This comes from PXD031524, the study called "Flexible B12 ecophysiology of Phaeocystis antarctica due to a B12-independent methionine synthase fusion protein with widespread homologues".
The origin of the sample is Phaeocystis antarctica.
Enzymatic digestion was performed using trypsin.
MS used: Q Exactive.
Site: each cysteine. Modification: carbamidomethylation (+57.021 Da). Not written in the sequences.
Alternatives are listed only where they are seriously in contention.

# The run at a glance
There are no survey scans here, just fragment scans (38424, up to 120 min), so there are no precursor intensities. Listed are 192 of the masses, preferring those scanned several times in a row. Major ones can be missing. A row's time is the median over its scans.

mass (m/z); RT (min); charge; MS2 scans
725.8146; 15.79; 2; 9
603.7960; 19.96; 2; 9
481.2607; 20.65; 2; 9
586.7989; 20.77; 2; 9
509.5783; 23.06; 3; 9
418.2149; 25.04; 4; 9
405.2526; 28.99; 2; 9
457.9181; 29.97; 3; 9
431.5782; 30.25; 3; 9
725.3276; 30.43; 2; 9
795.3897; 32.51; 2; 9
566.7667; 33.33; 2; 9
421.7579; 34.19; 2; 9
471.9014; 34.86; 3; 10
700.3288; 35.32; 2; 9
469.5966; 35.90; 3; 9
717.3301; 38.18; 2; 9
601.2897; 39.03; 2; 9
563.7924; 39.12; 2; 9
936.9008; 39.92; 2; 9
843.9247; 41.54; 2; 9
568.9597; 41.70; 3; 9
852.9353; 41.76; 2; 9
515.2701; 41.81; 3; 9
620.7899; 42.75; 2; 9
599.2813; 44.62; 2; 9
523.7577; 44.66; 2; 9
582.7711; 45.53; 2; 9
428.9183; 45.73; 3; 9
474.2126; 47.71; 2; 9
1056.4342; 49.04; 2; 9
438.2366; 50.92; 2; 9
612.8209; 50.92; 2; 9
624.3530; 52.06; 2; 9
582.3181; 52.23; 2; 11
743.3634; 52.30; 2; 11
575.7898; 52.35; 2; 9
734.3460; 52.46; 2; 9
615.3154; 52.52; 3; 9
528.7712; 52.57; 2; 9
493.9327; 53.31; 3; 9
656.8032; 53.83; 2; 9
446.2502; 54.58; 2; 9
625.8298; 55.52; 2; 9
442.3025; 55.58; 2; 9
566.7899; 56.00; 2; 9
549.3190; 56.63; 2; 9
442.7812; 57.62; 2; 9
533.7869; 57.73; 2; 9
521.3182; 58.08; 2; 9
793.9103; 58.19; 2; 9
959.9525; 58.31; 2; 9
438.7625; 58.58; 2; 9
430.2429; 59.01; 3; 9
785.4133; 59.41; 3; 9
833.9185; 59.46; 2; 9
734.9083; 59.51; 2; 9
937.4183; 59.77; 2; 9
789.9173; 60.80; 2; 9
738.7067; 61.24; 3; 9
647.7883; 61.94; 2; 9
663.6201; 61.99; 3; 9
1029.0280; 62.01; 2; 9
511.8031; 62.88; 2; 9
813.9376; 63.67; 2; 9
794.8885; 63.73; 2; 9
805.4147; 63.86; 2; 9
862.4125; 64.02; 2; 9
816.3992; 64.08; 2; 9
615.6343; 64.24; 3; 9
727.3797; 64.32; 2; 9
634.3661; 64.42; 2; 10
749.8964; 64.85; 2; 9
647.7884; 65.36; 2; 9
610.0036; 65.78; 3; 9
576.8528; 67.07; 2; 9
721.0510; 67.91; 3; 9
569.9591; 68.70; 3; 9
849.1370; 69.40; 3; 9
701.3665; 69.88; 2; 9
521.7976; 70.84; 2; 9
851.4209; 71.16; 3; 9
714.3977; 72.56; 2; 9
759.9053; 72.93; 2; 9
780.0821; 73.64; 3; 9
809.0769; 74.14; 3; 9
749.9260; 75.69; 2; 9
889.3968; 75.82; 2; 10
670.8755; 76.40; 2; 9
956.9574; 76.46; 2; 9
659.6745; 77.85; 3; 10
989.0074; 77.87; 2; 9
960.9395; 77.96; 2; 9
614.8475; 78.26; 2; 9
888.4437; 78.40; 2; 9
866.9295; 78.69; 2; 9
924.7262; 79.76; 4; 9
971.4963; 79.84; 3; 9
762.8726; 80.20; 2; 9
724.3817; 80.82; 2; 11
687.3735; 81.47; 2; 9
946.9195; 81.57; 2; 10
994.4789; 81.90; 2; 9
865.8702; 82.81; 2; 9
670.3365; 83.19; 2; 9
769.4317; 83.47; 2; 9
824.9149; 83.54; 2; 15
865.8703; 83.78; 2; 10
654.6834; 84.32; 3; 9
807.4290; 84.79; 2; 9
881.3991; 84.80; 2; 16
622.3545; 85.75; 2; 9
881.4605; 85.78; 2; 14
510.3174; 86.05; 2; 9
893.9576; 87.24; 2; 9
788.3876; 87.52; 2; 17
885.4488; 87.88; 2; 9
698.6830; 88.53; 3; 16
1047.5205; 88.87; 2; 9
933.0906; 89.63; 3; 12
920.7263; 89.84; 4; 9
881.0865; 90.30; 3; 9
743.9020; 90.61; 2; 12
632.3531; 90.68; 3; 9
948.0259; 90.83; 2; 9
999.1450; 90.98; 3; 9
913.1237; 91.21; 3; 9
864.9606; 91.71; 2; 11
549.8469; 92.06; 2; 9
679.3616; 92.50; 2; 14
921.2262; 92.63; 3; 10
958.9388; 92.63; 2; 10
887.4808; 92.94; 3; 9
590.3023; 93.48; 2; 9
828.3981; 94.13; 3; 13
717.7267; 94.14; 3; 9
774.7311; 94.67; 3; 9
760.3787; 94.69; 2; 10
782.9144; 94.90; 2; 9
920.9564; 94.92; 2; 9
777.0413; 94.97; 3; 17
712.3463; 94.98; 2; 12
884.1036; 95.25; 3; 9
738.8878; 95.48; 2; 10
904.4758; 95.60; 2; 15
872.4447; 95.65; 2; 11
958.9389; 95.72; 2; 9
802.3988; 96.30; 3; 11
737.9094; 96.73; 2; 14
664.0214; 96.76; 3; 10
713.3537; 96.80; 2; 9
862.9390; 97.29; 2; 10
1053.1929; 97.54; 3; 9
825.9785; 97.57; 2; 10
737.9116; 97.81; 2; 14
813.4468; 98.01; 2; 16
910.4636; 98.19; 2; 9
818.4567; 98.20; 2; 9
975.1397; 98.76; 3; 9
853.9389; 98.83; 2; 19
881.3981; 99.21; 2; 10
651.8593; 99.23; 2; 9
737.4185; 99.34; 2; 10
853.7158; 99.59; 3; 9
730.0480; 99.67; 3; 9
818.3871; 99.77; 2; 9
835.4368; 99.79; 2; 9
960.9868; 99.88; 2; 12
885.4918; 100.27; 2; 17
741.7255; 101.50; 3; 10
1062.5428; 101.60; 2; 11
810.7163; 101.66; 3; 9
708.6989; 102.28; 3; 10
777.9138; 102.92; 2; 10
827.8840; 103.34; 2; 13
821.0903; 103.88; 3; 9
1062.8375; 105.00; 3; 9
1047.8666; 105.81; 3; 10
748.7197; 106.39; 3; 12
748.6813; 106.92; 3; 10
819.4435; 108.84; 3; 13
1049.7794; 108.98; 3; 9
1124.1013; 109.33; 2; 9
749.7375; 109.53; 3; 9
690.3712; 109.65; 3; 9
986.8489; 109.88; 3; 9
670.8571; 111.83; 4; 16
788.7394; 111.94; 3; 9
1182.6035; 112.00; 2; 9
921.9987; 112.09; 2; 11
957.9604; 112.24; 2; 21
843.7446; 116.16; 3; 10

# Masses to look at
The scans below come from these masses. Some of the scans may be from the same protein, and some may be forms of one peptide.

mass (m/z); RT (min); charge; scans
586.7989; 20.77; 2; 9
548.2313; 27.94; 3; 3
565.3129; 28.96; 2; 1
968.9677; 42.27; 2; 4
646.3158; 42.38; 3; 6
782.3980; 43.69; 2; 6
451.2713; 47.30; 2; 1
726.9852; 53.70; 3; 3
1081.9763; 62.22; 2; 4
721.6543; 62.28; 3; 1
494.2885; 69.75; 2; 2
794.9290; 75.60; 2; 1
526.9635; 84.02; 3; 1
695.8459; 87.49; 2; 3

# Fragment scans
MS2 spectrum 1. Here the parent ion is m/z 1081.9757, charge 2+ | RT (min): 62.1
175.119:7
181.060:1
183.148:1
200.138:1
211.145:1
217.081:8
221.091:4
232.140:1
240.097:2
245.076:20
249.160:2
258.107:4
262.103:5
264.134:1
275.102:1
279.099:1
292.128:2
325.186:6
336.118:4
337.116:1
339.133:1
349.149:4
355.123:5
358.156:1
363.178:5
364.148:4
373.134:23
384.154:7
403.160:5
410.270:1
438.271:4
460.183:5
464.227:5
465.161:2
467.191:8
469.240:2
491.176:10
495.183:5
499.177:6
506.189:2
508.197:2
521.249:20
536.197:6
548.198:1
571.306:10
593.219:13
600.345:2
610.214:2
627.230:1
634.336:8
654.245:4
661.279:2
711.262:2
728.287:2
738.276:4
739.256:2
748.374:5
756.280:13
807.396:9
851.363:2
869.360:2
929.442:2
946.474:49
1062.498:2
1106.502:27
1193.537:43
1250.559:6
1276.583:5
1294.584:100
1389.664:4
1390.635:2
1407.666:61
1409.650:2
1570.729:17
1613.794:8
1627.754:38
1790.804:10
Labelled peaks: 1294.584 = y12, 1407.666 = y13, 946.474 = y9, 1193.537 = y11, 1627.754 = y15, 1106.502 = y10, 373.134 = b3, 521.249 = y5, 245.076 = b2, 1570.729 = y14, 756.280 = b6, 593.219 = b5, 1790.804 = y16, 634.336 = y6, 217.081 = a2, 384.154 = int(YGY), 175.119 = y1, 536.197 = b4, 1276.583 = y12-18, 464.227 = y4, 363.178 = y3, 748.374 = y7, 355.123 = b3-18, 221.091 = int(YG), 349.149 = int(QYG), 1389.664 = y13-18, 258.107 = int(EQ), 738.276 = b6-18, 292.128 = int(QY), 869.360 = b7, 1390.635 = y13-17, 929.442 = y9-17, 728.287 = a6, 739.256 = b6-17, 240.097 = int(EQ-18), 264.134 = int(QY-28)
Sequence: DEQYGYITSCPTNLGTGMR [99%]
Protein: Phosphagen kinase C-terminal domain-containing protein (PANT1444_LOCUS3469, A0A6T7PQ97)

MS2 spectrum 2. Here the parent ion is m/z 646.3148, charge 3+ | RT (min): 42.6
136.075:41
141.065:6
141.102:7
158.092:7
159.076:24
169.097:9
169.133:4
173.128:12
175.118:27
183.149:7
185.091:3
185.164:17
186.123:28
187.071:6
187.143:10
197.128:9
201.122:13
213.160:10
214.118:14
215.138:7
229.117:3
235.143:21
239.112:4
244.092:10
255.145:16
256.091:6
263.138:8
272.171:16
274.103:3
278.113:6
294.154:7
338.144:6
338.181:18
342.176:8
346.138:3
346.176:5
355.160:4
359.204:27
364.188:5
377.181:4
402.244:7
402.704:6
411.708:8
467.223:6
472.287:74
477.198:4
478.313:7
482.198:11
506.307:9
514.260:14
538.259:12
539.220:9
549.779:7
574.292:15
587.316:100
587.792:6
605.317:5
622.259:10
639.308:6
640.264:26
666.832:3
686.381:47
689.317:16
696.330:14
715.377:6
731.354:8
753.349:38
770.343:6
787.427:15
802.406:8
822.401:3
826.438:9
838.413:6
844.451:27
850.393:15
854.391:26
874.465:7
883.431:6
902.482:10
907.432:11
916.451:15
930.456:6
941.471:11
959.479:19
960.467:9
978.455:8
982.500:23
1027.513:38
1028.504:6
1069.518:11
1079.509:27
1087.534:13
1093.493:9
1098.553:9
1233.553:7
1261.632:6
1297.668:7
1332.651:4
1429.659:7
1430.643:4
Labelled peaks: 587.316 = y5, 472.287 = y4, 686.381 = y6, 175.118 = y1, 359.204 = y3, 844.451 = y8, 640.264 = b7, 159.076 = b2, 959.479 = y9, 255.145 = y2-17, 272.171 = y2, 850.393 = b9, 787.427 = y7, 1087.534 = y11, 201.122 = int(TV), 173.128 = int(TV-28), 907.432 = b10, 1069.518 = y11-18, 941.471 = y9-18, 622.259 = b7-18, 244.092 = int(GGE), 1093.493 = b12, 539.220 = b6, 826.438 = y8-18, 978.455 = b11, 342.176 = y3-17, 1233.553 = b14-18, 158.092 = y1-17, 1297.668 = y13, 256.091 = int(DGT-18), 187.071 = int(GE), 141.065 = b2-18, 239.112 = int(HT), 185.091 = int(SP), 229.117 = int(DI), 274.103 = int(DGT)
Sequence: GTGGEHTPIGADGTVDISPR [99%]
Protein: Phosphagen kinase C-terminal domain-containing protein (PANT1444_LOCUS3469, A0A6T7PQ97)

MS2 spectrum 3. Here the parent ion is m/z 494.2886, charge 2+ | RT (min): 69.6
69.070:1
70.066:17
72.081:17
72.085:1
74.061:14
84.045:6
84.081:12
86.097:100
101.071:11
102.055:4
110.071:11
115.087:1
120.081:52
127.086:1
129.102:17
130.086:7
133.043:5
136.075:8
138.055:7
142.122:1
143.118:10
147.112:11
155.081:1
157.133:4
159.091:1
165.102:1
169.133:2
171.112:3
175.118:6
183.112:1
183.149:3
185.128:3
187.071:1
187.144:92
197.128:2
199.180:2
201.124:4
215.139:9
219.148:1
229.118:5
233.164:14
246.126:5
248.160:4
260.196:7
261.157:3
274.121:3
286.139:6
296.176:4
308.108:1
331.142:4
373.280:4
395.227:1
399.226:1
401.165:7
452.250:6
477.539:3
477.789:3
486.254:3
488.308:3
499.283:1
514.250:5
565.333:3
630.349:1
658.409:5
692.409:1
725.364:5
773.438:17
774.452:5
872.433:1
Labelled peaks: 86.097 = imm L/I, 187.144 = a2, 773.438 = y7, 129.102 = y1-18, 74.061 = a1, 84.081 = imm K-17, 147.112 = y1, 143.118 = int(GI-28), 215.139 = b2, 401.165 = int(DGID), 260.196 = y2, 130.086 = y1-17, 286.139 = int(LDG), 658.409 = y6, 229.118 = int(LD), 201.124 = int(LD-28), 373.280 = y3, 488.308 = y4, 171.112 = int(GI), 197.128 = b2-18, 399.226 = int(LDGI)
Sequence: TLDGIDLLK [99%]
Protein: Cyclic nucleotide-binding domain-containing protein (PANT1444_LOCUS13899, A0A7S0EVW6)

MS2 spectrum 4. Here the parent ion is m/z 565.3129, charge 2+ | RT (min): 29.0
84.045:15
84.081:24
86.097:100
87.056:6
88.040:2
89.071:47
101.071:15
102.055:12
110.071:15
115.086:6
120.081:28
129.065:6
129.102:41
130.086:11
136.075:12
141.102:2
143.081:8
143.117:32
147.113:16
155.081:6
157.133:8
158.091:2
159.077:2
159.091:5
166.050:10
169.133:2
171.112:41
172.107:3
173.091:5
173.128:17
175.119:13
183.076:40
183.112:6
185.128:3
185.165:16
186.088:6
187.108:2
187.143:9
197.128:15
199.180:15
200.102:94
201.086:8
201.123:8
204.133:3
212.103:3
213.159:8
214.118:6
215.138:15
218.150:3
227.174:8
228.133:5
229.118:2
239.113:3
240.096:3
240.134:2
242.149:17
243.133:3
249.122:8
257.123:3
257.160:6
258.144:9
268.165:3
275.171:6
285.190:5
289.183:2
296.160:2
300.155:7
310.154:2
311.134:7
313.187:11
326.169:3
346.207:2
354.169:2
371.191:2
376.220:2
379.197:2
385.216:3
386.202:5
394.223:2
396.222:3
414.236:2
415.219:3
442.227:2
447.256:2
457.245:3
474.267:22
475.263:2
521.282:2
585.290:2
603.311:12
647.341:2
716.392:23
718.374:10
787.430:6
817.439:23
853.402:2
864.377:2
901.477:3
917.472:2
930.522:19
Labelled peaks: 86.097 = imm L/I, 200.102 = b2, 129.102 = y1-18, 183.076 = b2-17, 84.081 = imm K-17, 817.439 = y7, 716.392 = y6, 474.267 = y4, 930.522 = y8, 147.113 = y1, 84.045 = imm E-18, 101.071 = imm Q, 603.311 = y5, 102.055 = imm E, 313.187 = b3, 130.086 = y1-17, 258.144 = y2-17, 275.171 = y2, 257.160 = y2-18, 386.202 = y3-17, 285.190 = a3, 385.216 = y3-18, 396.222 = b4-18, 415.219 = int(TLEA), 457.245 = y4-17, 172.107 = a2, 296.160 = b3-17, 521.282 = y9-17^2+, 442.227 = int(LEAQ), 414.236 = b4
Sequence: AQLTLEAQQK [99%]
Protein: Uncharacterized protein (PANT1444_LOCUS19509, A0A7S0I1X1)

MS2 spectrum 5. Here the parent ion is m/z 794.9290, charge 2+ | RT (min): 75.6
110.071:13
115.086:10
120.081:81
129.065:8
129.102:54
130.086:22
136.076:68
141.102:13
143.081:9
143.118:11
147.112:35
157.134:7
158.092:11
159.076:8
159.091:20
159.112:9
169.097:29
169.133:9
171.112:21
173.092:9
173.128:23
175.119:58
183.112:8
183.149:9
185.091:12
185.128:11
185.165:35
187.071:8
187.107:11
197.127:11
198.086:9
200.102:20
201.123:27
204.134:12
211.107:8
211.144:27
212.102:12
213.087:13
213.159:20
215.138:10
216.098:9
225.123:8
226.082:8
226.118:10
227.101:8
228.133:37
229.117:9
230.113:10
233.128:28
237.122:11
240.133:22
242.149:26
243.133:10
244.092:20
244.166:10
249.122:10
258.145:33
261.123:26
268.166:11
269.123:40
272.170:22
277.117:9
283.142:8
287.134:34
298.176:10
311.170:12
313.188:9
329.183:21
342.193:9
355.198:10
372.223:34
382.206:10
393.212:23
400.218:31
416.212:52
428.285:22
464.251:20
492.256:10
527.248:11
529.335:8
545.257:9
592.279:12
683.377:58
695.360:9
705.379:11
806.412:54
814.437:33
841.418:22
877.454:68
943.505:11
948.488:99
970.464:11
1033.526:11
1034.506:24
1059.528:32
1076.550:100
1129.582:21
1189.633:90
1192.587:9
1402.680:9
Labelled peaks: 1076.550 = y10, 948.488 = y9, 1189.633 = y11, 877.454 = y8, 175.119 = y1, 806.412 = y7, 269.123 = b4-18, 372.223 = a5, 287.134 = b4, 258.145 = int(SGI), 1059.528 = y10-17, 400.218 = b5, 240.133 = int(SGI-18), 329.183 = int(ASGI), 212.102 = b3-18, 592.279 = y5, 158.092 = y1-17, 115.086 = a2, 382.206 = b5-18, 230.113 = b3, 216.098 = int(ASG), 143.081 = b2, 198.086 = int(ASG-18), 313.188 = int(LQA)
Sequence: AASGILQAATLMQASR [99%]
Protein: Uncharacterized protein (PANT1444_LOCUS19509, A0A7S0I1X1)
Probable second peptide in the scan: TVPYWEGDITPALK [z=2] - 147.112 = y1, 201.123 = b2, 298.176 = b3, 428.285 = y4, 529.335 = y5, 943.505 = y9, 1129.582 = y10

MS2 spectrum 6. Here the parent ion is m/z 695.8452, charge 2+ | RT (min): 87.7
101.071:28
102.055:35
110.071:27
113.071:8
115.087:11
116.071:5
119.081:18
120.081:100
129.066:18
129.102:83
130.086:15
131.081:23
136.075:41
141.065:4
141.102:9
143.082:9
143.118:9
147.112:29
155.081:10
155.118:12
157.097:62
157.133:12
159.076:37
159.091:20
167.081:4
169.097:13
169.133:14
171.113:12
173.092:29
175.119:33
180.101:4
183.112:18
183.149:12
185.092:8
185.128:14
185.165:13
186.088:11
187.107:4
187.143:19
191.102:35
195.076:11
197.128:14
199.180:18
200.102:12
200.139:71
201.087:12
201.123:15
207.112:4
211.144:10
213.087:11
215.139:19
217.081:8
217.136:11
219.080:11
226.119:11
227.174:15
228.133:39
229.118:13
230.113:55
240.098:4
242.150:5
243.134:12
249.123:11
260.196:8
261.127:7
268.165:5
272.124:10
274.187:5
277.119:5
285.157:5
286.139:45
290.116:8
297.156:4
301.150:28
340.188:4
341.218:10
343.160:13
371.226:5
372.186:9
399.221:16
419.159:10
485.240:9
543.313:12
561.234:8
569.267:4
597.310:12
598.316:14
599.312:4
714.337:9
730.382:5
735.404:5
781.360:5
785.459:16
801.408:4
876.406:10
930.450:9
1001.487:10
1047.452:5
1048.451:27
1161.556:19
Labelled peaks: 129.102 = a2, 157.097 = b2, 230.113 = y3-18, 286.139 = b3, 191.102 = y2, 102.055 = imm E, 173.092 = y2-18, 301.150 = y4-18, 399.221 = b4, 343.160 = int(AAEA), 200.102 = int(AAG), 419.159 = int(M[Oxidation]AAE), 272.124 = int(AAE), 1001.487 = b10, 372.186 = y5-18, 714.337 = y9-18, 930.450 = b9, 290.116 = int(M[Oxidation]AA), 730.382 = b7, 371.226 = a4, 801.408 = b8
Sequence: GVELLM[Oxidation]AAEAAAGTA [99%]
Protein: Phosphagen kinase C-terminal domain-containing protein (PANT1444_LOCUS3469, A0A6T7PQ97)

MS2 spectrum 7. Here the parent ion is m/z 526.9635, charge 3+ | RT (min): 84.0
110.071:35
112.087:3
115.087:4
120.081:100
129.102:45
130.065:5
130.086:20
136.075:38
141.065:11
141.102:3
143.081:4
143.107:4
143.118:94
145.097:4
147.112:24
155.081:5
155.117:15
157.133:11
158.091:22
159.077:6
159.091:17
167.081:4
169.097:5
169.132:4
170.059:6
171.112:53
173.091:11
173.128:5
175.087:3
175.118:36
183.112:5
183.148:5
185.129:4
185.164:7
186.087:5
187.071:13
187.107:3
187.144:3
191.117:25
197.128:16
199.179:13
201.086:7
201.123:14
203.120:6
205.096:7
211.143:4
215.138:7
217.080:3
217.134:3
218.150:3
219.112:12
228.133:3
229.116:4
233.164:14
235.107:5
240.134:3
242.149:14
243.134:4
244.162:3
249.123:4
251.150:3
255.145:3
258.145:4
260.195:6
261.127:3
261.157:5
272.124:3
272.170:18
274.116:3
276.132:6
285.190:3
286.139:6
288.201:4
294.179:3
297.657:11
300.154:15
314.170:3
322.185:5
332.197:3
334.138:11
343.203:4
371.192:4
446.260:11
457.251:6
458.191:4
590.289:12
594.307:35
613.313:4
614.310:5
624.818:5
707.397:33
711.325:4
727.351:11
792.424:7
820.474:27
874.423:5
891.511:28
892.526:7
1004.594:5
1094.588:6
Labelled peaks: 120.081 = imm F, 143.118 = a2, 171.112 = b2, 175.118 = y1, 110.071 = imm H, 594.307 = y5, 707.397 = y6, 891.511 = y8, 820.474 = y7, 191.117 = int(AF-28), 158.091 = y1-17, 272.170 = y2, 300.154 = int(GEL), 242.149 = b3, 187.071 = int(GE), 219.112 = int(AF), 446.260 = y8^2+, 157.133 = int(IA-28), 297.657 = y5^2+, 334.138 = int(FGE), 205.096 = int(FG), 215.138 = int(EL-28), 457.251 = y4, 159.077 = int(GE-28), 276.132 = int(AFG), 1004.594 = y9, 169.097 = int(AP), 186.087 = int(NA), 185.129 = int(IA), 343.203 = y3, 371.192 = int(GELA), 243.134 = int(EL), 255.145 = y2-17, 314.170 = int(ELA), 141.102 = int(AP-28), 251.150 = int(LH), 332.197 = int(IAF), 112.087 = imm R-17
Sequence: GIAFGELALLHNAPR [99%]
Protein: Cyclic nucleotide-binding domain-containing protein (PANT1444_LOCUS13899, A0A7S0EVW6)

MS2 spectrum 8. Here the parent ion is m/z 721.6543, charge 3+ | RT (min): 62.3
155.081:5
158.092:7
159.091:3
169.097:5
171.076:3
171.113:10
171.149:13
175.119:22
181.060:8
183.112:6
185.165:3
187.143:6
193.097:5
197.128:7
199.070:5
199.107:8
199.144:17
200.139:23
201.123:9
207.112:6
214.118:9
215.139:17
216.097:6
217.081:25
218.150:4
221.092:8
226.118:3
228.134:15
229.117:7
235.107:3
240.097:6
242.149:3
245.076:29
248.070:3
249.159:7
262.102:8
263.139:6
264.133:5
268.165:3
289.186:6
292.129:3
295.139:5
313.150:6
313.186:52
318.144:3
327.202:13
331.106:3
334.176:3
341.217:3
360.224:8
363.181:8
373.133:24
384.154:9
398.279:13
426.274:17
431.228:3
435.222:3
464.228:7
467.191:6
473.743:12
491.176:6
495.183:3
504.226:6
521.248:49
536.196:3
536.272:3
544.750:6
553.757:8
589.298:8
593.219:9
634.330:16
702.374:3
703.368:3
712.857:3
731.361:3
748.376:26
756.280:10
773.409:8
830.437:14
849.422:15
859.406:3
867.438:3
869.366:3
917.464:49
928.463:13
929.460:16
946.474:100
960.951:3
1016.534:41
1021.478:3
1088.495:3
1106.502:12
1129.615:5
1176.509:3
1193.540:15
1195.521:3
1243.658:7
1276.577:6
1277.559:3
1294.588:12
The same neutral mass as scan 1, in a different charge state and at about the same time. The peaks in common include that scan's y4, y5, y6, y7, y9, y10, y11 and y12.
Labelled peaks: 946.474 = y9, 521.248 = y5, 245.076 = b2, 748.376 = y7, 217.081 = a2, 373.133 = b3, 200.139 = int(NL-28), 175.119 = y1, 215.139 = int(IT), 634.330 = y6, 849.422 = y8, 1193.540 = y11, 228.134 = int(NL), 928.463 = y9-18, 1106.502 = y10, 473.743 = y9^2+, 1294.588 = y12, 171.113 = int(LG), 756.280 = b6, 384.154 = int(YGY), 593.219 = b5, 363.181 = y3, 553.757 = y10^2+, 199.107 = int(PT), 221.092 = int(YG), 464.228 = y4, 197.128 = int(IT-18), 158.092 = y1-17, 1276.577 = y12-18, 216.097 = int(TN), 504.226 = y5-17, 187.143 = int(IT-28), 544.750 = y10-18^2+, 313.150 = int(PTN), 295.139 = int(PTN-18), 193.097 = int(YG-28), 264.133 = int(QY-28), 334.176 = int(GYI), 1088.495 = y10-18, 1277.559 = y12-17, 536.196 = b4, 248.070 = int(SC), 869.366 = b7, 292.129 = int(QY), 435.222 = int(GYIT), 1176.509 = y11-17
Sequence: DEQYGYITSCPTNLGTGMR [99%]
Protein: Phosphagen kinase C-terminal domain-containing protein (PANT1444_LOCUS3469, A0A6T7PQ97)

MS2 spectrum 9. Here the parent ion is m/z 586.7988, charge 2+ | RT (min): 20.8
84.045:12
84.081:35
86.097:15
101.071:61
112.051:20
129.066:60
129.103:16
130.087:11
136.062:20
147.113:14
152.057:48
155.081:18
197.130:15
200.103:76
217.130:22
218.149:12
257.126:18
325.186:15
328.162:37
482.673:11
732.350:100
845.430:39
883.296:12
Labelled peaks: 732.350 = y7, 200.103 = b3, 101.071 = a2, 129.066 = b2, 845.430 = y8, 328.162 = b4, 84.081 = imm K-17, 257.126 = int(GAQ), 129.103 = y1-18, 86.097 = imm L/I, 147.113 = y1, 84.045 = imm E-18, 218.149 = y2, 130.087 = y1-17
Sequence: AGAQLGAEEQAK [99%]
Protein: Uncharacterized protein (PANT1444_LOCUS19509, A0A7S0I1X1)

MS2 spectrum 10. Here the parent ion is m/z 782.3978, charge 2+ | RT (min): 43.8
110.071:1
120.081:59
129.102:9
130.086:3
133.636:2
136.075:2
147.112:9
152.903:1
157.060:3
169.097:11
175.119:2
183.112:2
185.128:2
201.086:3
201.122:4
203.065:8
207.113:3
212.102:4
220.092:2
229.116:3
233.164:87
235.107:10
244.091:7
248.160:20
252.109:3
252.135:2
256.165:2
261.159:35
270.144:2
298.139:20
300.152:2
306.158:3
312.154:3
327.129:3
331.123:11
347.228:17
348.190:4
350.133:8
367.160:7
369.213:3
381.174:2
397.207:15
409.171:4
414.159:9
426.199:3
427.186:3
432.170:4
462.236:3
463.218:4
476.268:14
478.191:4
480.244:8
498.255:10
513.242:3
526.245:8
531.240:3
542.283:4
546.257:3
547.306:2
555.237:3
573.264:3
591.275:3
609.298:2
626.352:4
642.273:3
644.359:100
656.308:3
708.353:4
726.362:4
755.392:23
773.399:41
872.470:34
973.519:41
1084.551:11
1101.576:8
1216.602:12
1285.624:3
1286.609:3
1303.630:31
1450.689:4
Labelled peaks: 644.359 = y6, 233.164 = a2, 120.081 = imm F, 773.399 = y7, 973.519 = y9, 261.159 = b2, 872.470 = y8, 1303.630 = y12, 755.392 = y7-18, 298.139 = int(EPA), 248.160 = y2, 347.228 = y3, 397.207 = int(VEPA), 476.268 = y4, 1216.602 = y11, 169.097 = int(PA), 1084.551 = y10-17, 331.123 = int(SDQ), 235.107 = int(FS), 498.255 = int(PAEVT), 129.102 = y1-18, 147.112 = y1, 350.133 = int(FSD), 1101.576 = y10, 203.065 = int(SD), 244.091 = int(DQ), 201.122 = int(TV), 432.170 = int(SDQT), 542.283 = y10-18^2+, 348.190 = b3, 478.191 = int(FSDQ), 626.352 = y6-18, 1450.689 = y13, 463.218 = b4, 1286.609 = y12-17, 591.275 = b5, 573.264 = b5-18, 1285.624 = y12-18, 229.116 = int(VE), 207.113 = int(FS-28), 201.086 = int(AE), 130.086 = y1-17, 547.306 = y5, 300.152 = int(AEV), 183.112 = int(TV-18)
Sequence: IFSDQTVEPAEVTK [99%]
Protein: Uncharacterized protein (PANT1444_LOCUS19509, A0A7S0I1X1)

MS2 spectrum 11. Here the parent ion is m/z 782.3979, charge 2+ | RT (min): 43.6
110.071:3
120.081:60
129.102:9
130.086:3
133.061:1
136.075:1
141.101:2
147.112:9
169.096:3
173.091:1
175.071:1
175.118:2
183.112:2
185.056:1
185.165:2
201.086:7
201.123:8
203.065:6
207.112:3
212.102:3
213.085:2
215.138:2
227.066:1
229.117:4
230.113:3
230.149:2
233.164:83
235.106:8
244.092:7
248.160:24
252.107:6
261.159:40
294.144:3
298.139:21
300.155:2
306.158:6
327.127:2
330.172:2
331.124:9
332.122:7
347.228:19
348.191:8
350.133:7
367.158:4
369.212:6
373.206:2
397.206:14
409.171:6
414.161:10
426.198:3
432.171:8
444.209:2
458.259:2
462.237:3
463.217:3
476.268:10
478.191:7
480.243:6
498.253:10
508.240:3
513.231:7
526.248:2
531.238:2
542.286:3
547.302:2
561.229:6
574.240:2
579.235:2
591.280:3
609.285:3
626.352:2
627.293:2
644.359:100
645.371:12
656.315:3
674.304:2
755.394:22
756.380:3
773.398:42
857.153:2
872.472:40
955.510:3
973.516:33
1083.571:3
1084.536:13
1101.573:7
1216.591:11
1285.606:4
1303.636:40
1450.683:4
The same precursor as scan 10 and at about the same time. Shared peaks include that scan's y6, y7, y8, y9, y10, y11, y12 and y13.
Labelled peaks: 644.359 = y6, 233.164 = a2, 120.081 = imm F, 773.398 = y7, 872.472 = y8, 1303.636 = y12, 261.159 = b2, 973.516 = y9, 248.160 = y2, 755.394 = y7-18, 298.139 = int(EPA), 347.228 = y3, 397.206 = int(VEPA), 1084.536 = y10-17, 1216.591 = y11, 476.268 = y4, 498.253 = int(PAEVT), 129.102 = y1-18, 147.112 = y1, 331.124 = int(SDQ), 432.171 = int(SDQT), 235.106 = int(FS), 201.123 = int(TV), 348.191 = b3, 478.191 = int(FSDQ), 350.133 = int(FSD), 244.092 = int(DQ), 1101.573 = y10, 332.122 = int(FSD-18), 201.086 = int(AE), 203.065 = int(SD), 229.117 = int(VE), 1450.683 = y13, 169.096 = int(PA), 756.380 = y7-17, 130.086 = y1-17, 1083.571 = y10-18, 955.510 = y9-18, 591.280 = b5, 212.102 = int(QT-18), 542.286 = y10-18^2+, 230.113 = int(QT), 207.112 = int(FS-28), 463.217 = b4, 626.352 = y6-18, 674.304 = b6-18, 444.209 = int(DQTV), 183.112 = int(TV-18), 230.149 = y2-18, 547.302 = y5, 458.259 = y4-18, 300.155 = int(AEV), 141.101 = int(PA-28), 175.071 = int(SD-28), 185.056 = int(SD-18), 173.091 = int(AE-28)
Sequence: IFSDQTVEPAEVTK [99%]
Protein: Uncharacterized protein (PANT1444_LOCUS19509, A0A7S0I1X1)

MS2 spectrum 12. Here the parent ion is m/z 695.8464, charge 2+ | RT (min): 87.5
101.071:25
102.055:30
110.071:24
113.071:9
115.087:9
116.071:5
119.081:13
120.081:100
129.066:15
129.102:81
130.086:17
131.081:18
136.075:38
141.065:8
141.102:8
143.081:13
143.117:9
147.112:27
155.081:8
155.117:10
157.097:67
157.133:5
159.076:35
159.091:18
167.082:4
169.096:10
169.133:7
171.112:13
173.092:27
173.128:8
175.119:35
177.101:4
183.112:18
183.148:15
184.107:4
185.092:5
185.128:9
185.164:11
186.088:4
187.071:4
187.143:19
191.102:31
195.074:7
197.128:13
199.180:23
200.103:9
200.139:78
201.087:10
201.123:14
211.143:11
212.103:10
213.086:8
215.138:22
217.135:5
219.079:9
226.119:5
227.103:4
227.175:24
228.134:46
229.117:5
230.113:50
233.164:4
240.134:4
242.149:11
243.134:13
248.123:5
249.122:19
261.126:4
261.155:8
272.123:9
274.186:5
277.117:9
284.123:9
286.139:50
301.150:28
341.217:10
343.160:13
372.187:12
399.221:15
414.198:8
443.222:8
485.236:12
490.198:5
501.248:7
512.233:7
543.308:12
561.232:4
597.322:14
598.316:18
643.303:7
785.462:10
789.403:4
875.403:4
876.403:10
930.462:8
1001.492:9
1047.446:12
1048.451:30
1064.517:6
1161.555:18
Same precursor as scan 6 and at about the same time. Recurring here: scan 6's b2, b3, b4, b9, b10 and y2.
Labelled peaks: 129.102 = a2, 157.097 = b2, 230.113 = y3-18, 286.139 = b3, 191.102 = y2, 102.055 = imm E, 301.150 = y4-18, 173.092 = y2-18, 399.221 = b4, 343.160 = int(AAEA), 372.187 = y5-18, 200.103 = int(AAG), 272.123 = int(AAE), 1001.492 = b10, 930.462 = b9, 443.222 = y6-18, 643.303 = y8-18, 248.123 = y3
Sequence: GVELLM[Oxidation]AAEAAAGTA [99%]
Protein: Phosphagen kinase C-terminal domain-containing protein (PANT1444_LOCUS3469, A0A6T7PQ97)

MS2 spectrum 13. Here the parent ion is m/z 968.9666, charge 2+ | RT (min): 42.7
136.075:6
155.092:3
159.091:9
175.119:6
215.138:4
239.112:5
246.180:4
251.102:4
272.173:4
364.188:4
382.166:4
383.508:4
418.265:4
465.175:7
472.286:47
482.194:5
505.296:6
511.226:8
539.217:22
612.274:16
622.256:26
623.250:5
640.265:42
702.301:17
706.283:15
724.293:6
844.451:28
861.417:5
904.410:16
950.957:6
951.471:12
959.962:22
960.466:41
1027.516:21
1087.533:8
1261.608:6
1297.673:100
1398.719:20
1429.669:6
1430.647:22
Same neutral mass as scan 2, in a different charge state and at about the same time. The peaks in common include scan 2's b6, b7, y1, y2, y4, y8, y11 and y13.
Labelled peaks: 1297.673 = y13, 472.286 = y4, 640.265 = b7, 960.466 = p-17^2+, 844.451 = y8, 622.256 = b7-18, 959.962 = p-18^2+, 539.217 = b6, 1398.719 = y14, 612.274 = a7, 511.226 = a6, 1087.533 = y11, 175.119 = y1, 239.112 = int(HT), 861.417 = y17^2+, 272.173 = y2
Sequence: GTGGEHTPIGADGTVDISPR [90%]
Protein: Phosphagen kinase C-terminal domain-containing protein (PANT1444_LOCUS3469, A0A6T7PQ97)

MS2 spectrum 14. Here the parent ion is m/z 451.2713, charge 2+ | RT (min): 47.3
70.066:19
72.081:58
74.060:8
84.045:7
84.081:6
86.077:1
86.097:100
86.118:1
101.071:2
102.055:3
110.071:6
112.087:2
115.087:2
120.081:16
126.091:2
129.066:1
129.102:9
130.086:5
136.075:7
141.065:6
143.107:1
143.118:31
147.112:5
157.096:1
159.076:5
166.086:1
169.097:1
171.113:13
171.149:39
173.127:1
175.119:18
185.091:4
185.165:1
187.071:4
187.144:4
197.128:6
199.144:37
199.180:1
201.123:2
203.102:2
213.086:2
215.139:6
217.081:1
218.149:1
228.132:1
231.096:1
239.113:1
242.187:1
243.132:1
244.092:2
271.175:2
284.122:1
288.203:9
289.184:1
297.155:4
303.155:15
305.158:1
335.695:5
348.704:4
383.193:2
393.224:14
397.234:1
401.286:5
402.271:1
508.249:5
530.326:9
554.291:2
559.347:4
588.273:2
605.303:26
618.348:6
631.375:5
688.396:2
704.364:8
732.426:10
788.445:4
Labelled peaks: 86.097 = imm L/I, 143.118 = a2, 171.113 = b2, 129.102 = y1-18, 84.045 = imm E-18, 84.081 = imm K-17, 618.348 = y6, 147.112 = y1, 130.086 = y1-17, 788.445 = y8, 102.055 = imm E, 201.123 = y2-17, 271.175 = y3-18, 218.149 = y2, 289.184 = y3, 402.271 = y4
Sequence: LGLSELAAK [99%]
Protein: Uncharacterized protein (PANT1444_LOCUS19509, A0A7S0I1X1)

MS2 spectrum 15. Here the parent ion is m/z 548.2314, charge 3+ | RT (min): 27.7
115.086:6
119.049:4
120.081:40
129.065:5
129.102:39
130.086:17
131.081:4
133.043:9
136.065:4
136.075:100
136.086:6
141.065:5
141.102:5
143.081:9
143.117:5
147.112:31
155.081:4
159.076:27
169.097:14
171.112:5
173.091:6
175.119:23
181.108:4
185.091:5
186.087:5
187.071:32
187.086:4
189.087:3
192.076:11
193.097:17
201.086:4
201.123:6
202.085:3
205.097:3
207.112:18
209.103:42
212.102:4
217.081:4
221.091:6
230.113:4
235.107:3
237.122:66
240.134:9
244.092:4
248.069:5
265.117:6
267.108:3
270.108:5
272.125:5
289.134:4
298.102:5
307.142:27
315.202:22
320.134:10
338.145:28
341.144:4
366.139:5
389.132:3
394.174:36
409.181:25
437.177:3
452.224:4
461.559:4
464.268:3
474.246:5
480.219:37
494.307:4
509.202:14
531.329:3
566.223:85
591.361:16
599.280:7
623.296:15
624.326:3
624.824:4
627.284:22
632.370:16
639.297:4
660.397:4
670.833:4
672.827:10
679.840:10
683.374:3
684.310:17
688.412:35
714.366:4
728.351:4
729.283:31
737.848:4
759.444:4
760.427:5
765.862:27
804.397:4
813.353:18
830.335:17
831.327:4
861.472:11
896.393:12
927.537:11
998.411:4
Labelled peaks: 136.075 = imm Y, 566.223 = y5, 237.122 = int(TY-28), 209.103 = b2, 120.081 = imm F, 129.102 = y1-18, 480.219 = b5, 394.174 = y3, 187.071 = int(GE), 729.283 = y6, 147.112 = y1, 338.145 = b3, 307.142 = y2, 159.076 = int(GE-28), 409.181 = b4, 627.284 = b6, 813.353 = b8, 684.310 = b7, 130.086 = y1-17, 193.097 = int(YG-28), 830.335 = y7, 509.202 = y4, 896.393 = b9-18, 320.134 = b3-18, 143.081 = int(AA), 133.043 = imm C(cam), 173.091 = int(EA-28), 265.117 = int(TY), 221.091 = int(YG), 115.086 = int(AA-28), 248.069 = int(SC), 272.125 = int(EAA), 201.086 = int(EA), 452.224 = a5, 181.108 = a2, 289.134 = y2-18, 267.108 = int(HE), 205.097 = b4^2+
Sequence: AHEAAFGETYGDSCK [99%]
Protein: Uncharacterized protein (PANT1444_LOCUS19509, A0A7S0I1X1)

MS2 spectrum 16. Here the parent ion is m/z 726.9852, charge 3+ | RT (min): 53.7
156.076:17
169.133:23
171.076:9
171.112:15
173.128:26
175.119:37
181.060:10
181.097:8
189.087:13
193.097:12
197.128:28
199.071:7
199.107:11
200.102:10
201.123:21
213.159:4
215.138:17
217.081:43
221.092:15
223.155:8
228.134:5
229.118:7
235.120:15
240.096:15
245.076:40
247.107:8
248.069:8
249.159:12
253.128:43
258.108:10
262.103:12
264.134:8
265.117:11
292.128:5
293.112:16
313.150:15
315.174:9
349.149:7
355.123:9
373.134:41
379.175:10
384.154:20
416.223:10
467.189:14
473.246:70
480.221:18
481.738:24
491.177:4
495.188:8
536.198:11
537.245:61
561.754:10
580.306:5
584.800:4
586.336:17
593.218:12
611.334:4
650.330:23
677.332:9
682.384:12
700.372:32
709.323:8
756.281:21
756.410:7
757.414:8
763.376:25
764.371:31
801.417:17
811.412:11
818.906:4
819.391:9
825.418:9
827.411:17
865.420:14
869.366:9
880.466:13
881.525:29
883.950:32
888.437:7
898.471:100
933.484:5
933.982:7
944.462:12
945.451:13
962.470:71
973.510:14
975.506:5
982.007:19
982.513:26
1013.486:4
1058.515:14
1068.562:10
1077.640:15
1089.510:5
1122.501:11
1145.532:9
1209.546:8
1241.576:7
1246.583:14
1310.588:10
Relative to scan 8, the neutral mass is about 15.99 Da heavier. The peaks in common include that scan's b2, b3, b4, b5, b6, b7 and y1. Moved by the same mass: that scan's y3 to 379.175, y4 to 480.221, y5 to 537.245, y6 to 650.330, y7 to 764.371.
Labelled peaks: 898.471 = y9-64, 962.470 = y9, 473.246 = y5-64, 537.245 = y5, 217.081 = a2, 373.134 = b3, 245.076 = b2, 175.119 = y1, 700.372 = y7-64, 764.371 = y7, 481.738 = y9^2+, 650.330 = y6, 756.281 = b6, 384.154 = int(YGY), 480.221 = y4, 801.417 = y8-64, 313.150 = int(PTN), 865.420 = y8, 1246.583 = y12-64, 945.451 = y9-17, 593.218 = b5, 944.462 = y9-18, 1122.501 = y10, 536.198 = b4, 561.754 = y10^2+, 1310.588 = y12, 416.223 = y4-64, 379.175 = y3, 355.123 = b3-18, 1145.532 = y11-64, 869.366 = b7, 349.149 = int(QYG)
Sequence: DEQYGYITSCPTNLGTGM[Oxidation]R [99%]
Protein: Phosphagen kinase C-terminal domain-containing protein (PANT1444_LOCUS3469, A0A6T7PQ97)

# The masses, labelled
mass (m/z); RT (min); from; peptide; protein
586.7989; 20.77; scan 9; AGAQLGAEEQAK; Uncharacterized protein (A0A7S0I1X1)
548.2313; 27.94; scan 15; AHEAAFGETYGDSCK; Uncharacterized protein (A0A7S0I1X1)
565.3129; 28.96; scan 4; AQLTLEAQQK; Uncharacterized protein (A0A7S0I1X1)
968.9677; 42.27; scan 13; GTGGEHTPIGADGTVDISPR; Phosphagen kinase C-terminal domain-containing protein (A0A6T7PQ97)
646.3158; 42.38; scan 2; GTGGEHTPIGADGTVDISPR; Phosphagen kinase C-terminal domain-containing protein (A0A6T7PQ97)
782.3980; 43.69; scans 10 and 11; IFSDQTVEPAEVTK; Uncharacterized protein (A0A7S0I1X1)
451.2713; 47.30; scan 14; LGLSELAAK; Uncharacterized protein (A0A7S0I1X1)
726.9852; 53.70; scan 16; DEQYGYITSCPTNLGTGM[Oxidation]R; Phosphagen kinase C-terminal domain-containing protein (A0A6T7PQ97)
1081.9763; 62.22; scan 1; DEQYGYITSCPTNLGTGMR; Phosphagen kinase C-terminal domain-containing protein (A0A6T7PQ97)
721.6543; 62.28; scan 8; DEQYGYITSCPTNLGTGMR; Phosphagen kinase C-terminal domain-containing protein (A0A6T7PQ97)
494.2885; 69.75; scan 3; TLDGIDLLK; Cyclic nucleotide-binding domain-containing protein (A0A7S0EVW6)
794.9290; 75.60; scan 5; AASGILQAATLMQASR; Uncharacterized protein (A0A7S0I1X1)
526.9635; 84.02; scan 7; GIAFGELALLHNAPR; Cyclic nucleotide-binding domain-containing protein (A0A7S0EVW6)
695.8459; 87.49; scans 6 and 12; GVELLM[Oxidation]AAEAAAGTA; Phosphagen kinase C-terminal domain-containing protein (A0A6T7PQ97)

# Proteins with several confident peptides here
- Scans 1, 2, 6, 8, 12, 13 and 16: 3 peptides of Phosphagen kinase C-terminal domain-containing protein (PANT1444_LOCUS3469, A0A6T7PQ97). These scans cover residues 6-24, 56-75 and 92-106 of its 106 residues.
- Scans 3 and 7: 2 peptides of Cyclic nucleotide-binding domain-containing protein (PANT1444_LOCUS13899, A0A7S0EVW6). These scans cover residues 182-196 and 234-242 of its 357 residues.
- Scans 4, 5, 9, 10, 11, 14 and 15: 6 peptides of Uncharacterized protein (PANT1444_LOCUS19509, A0A7S0I1X1). These scans cover residues 5-16, 80-94, 118-126, 144-153, 314-327 and 401-416 of its 462 residues.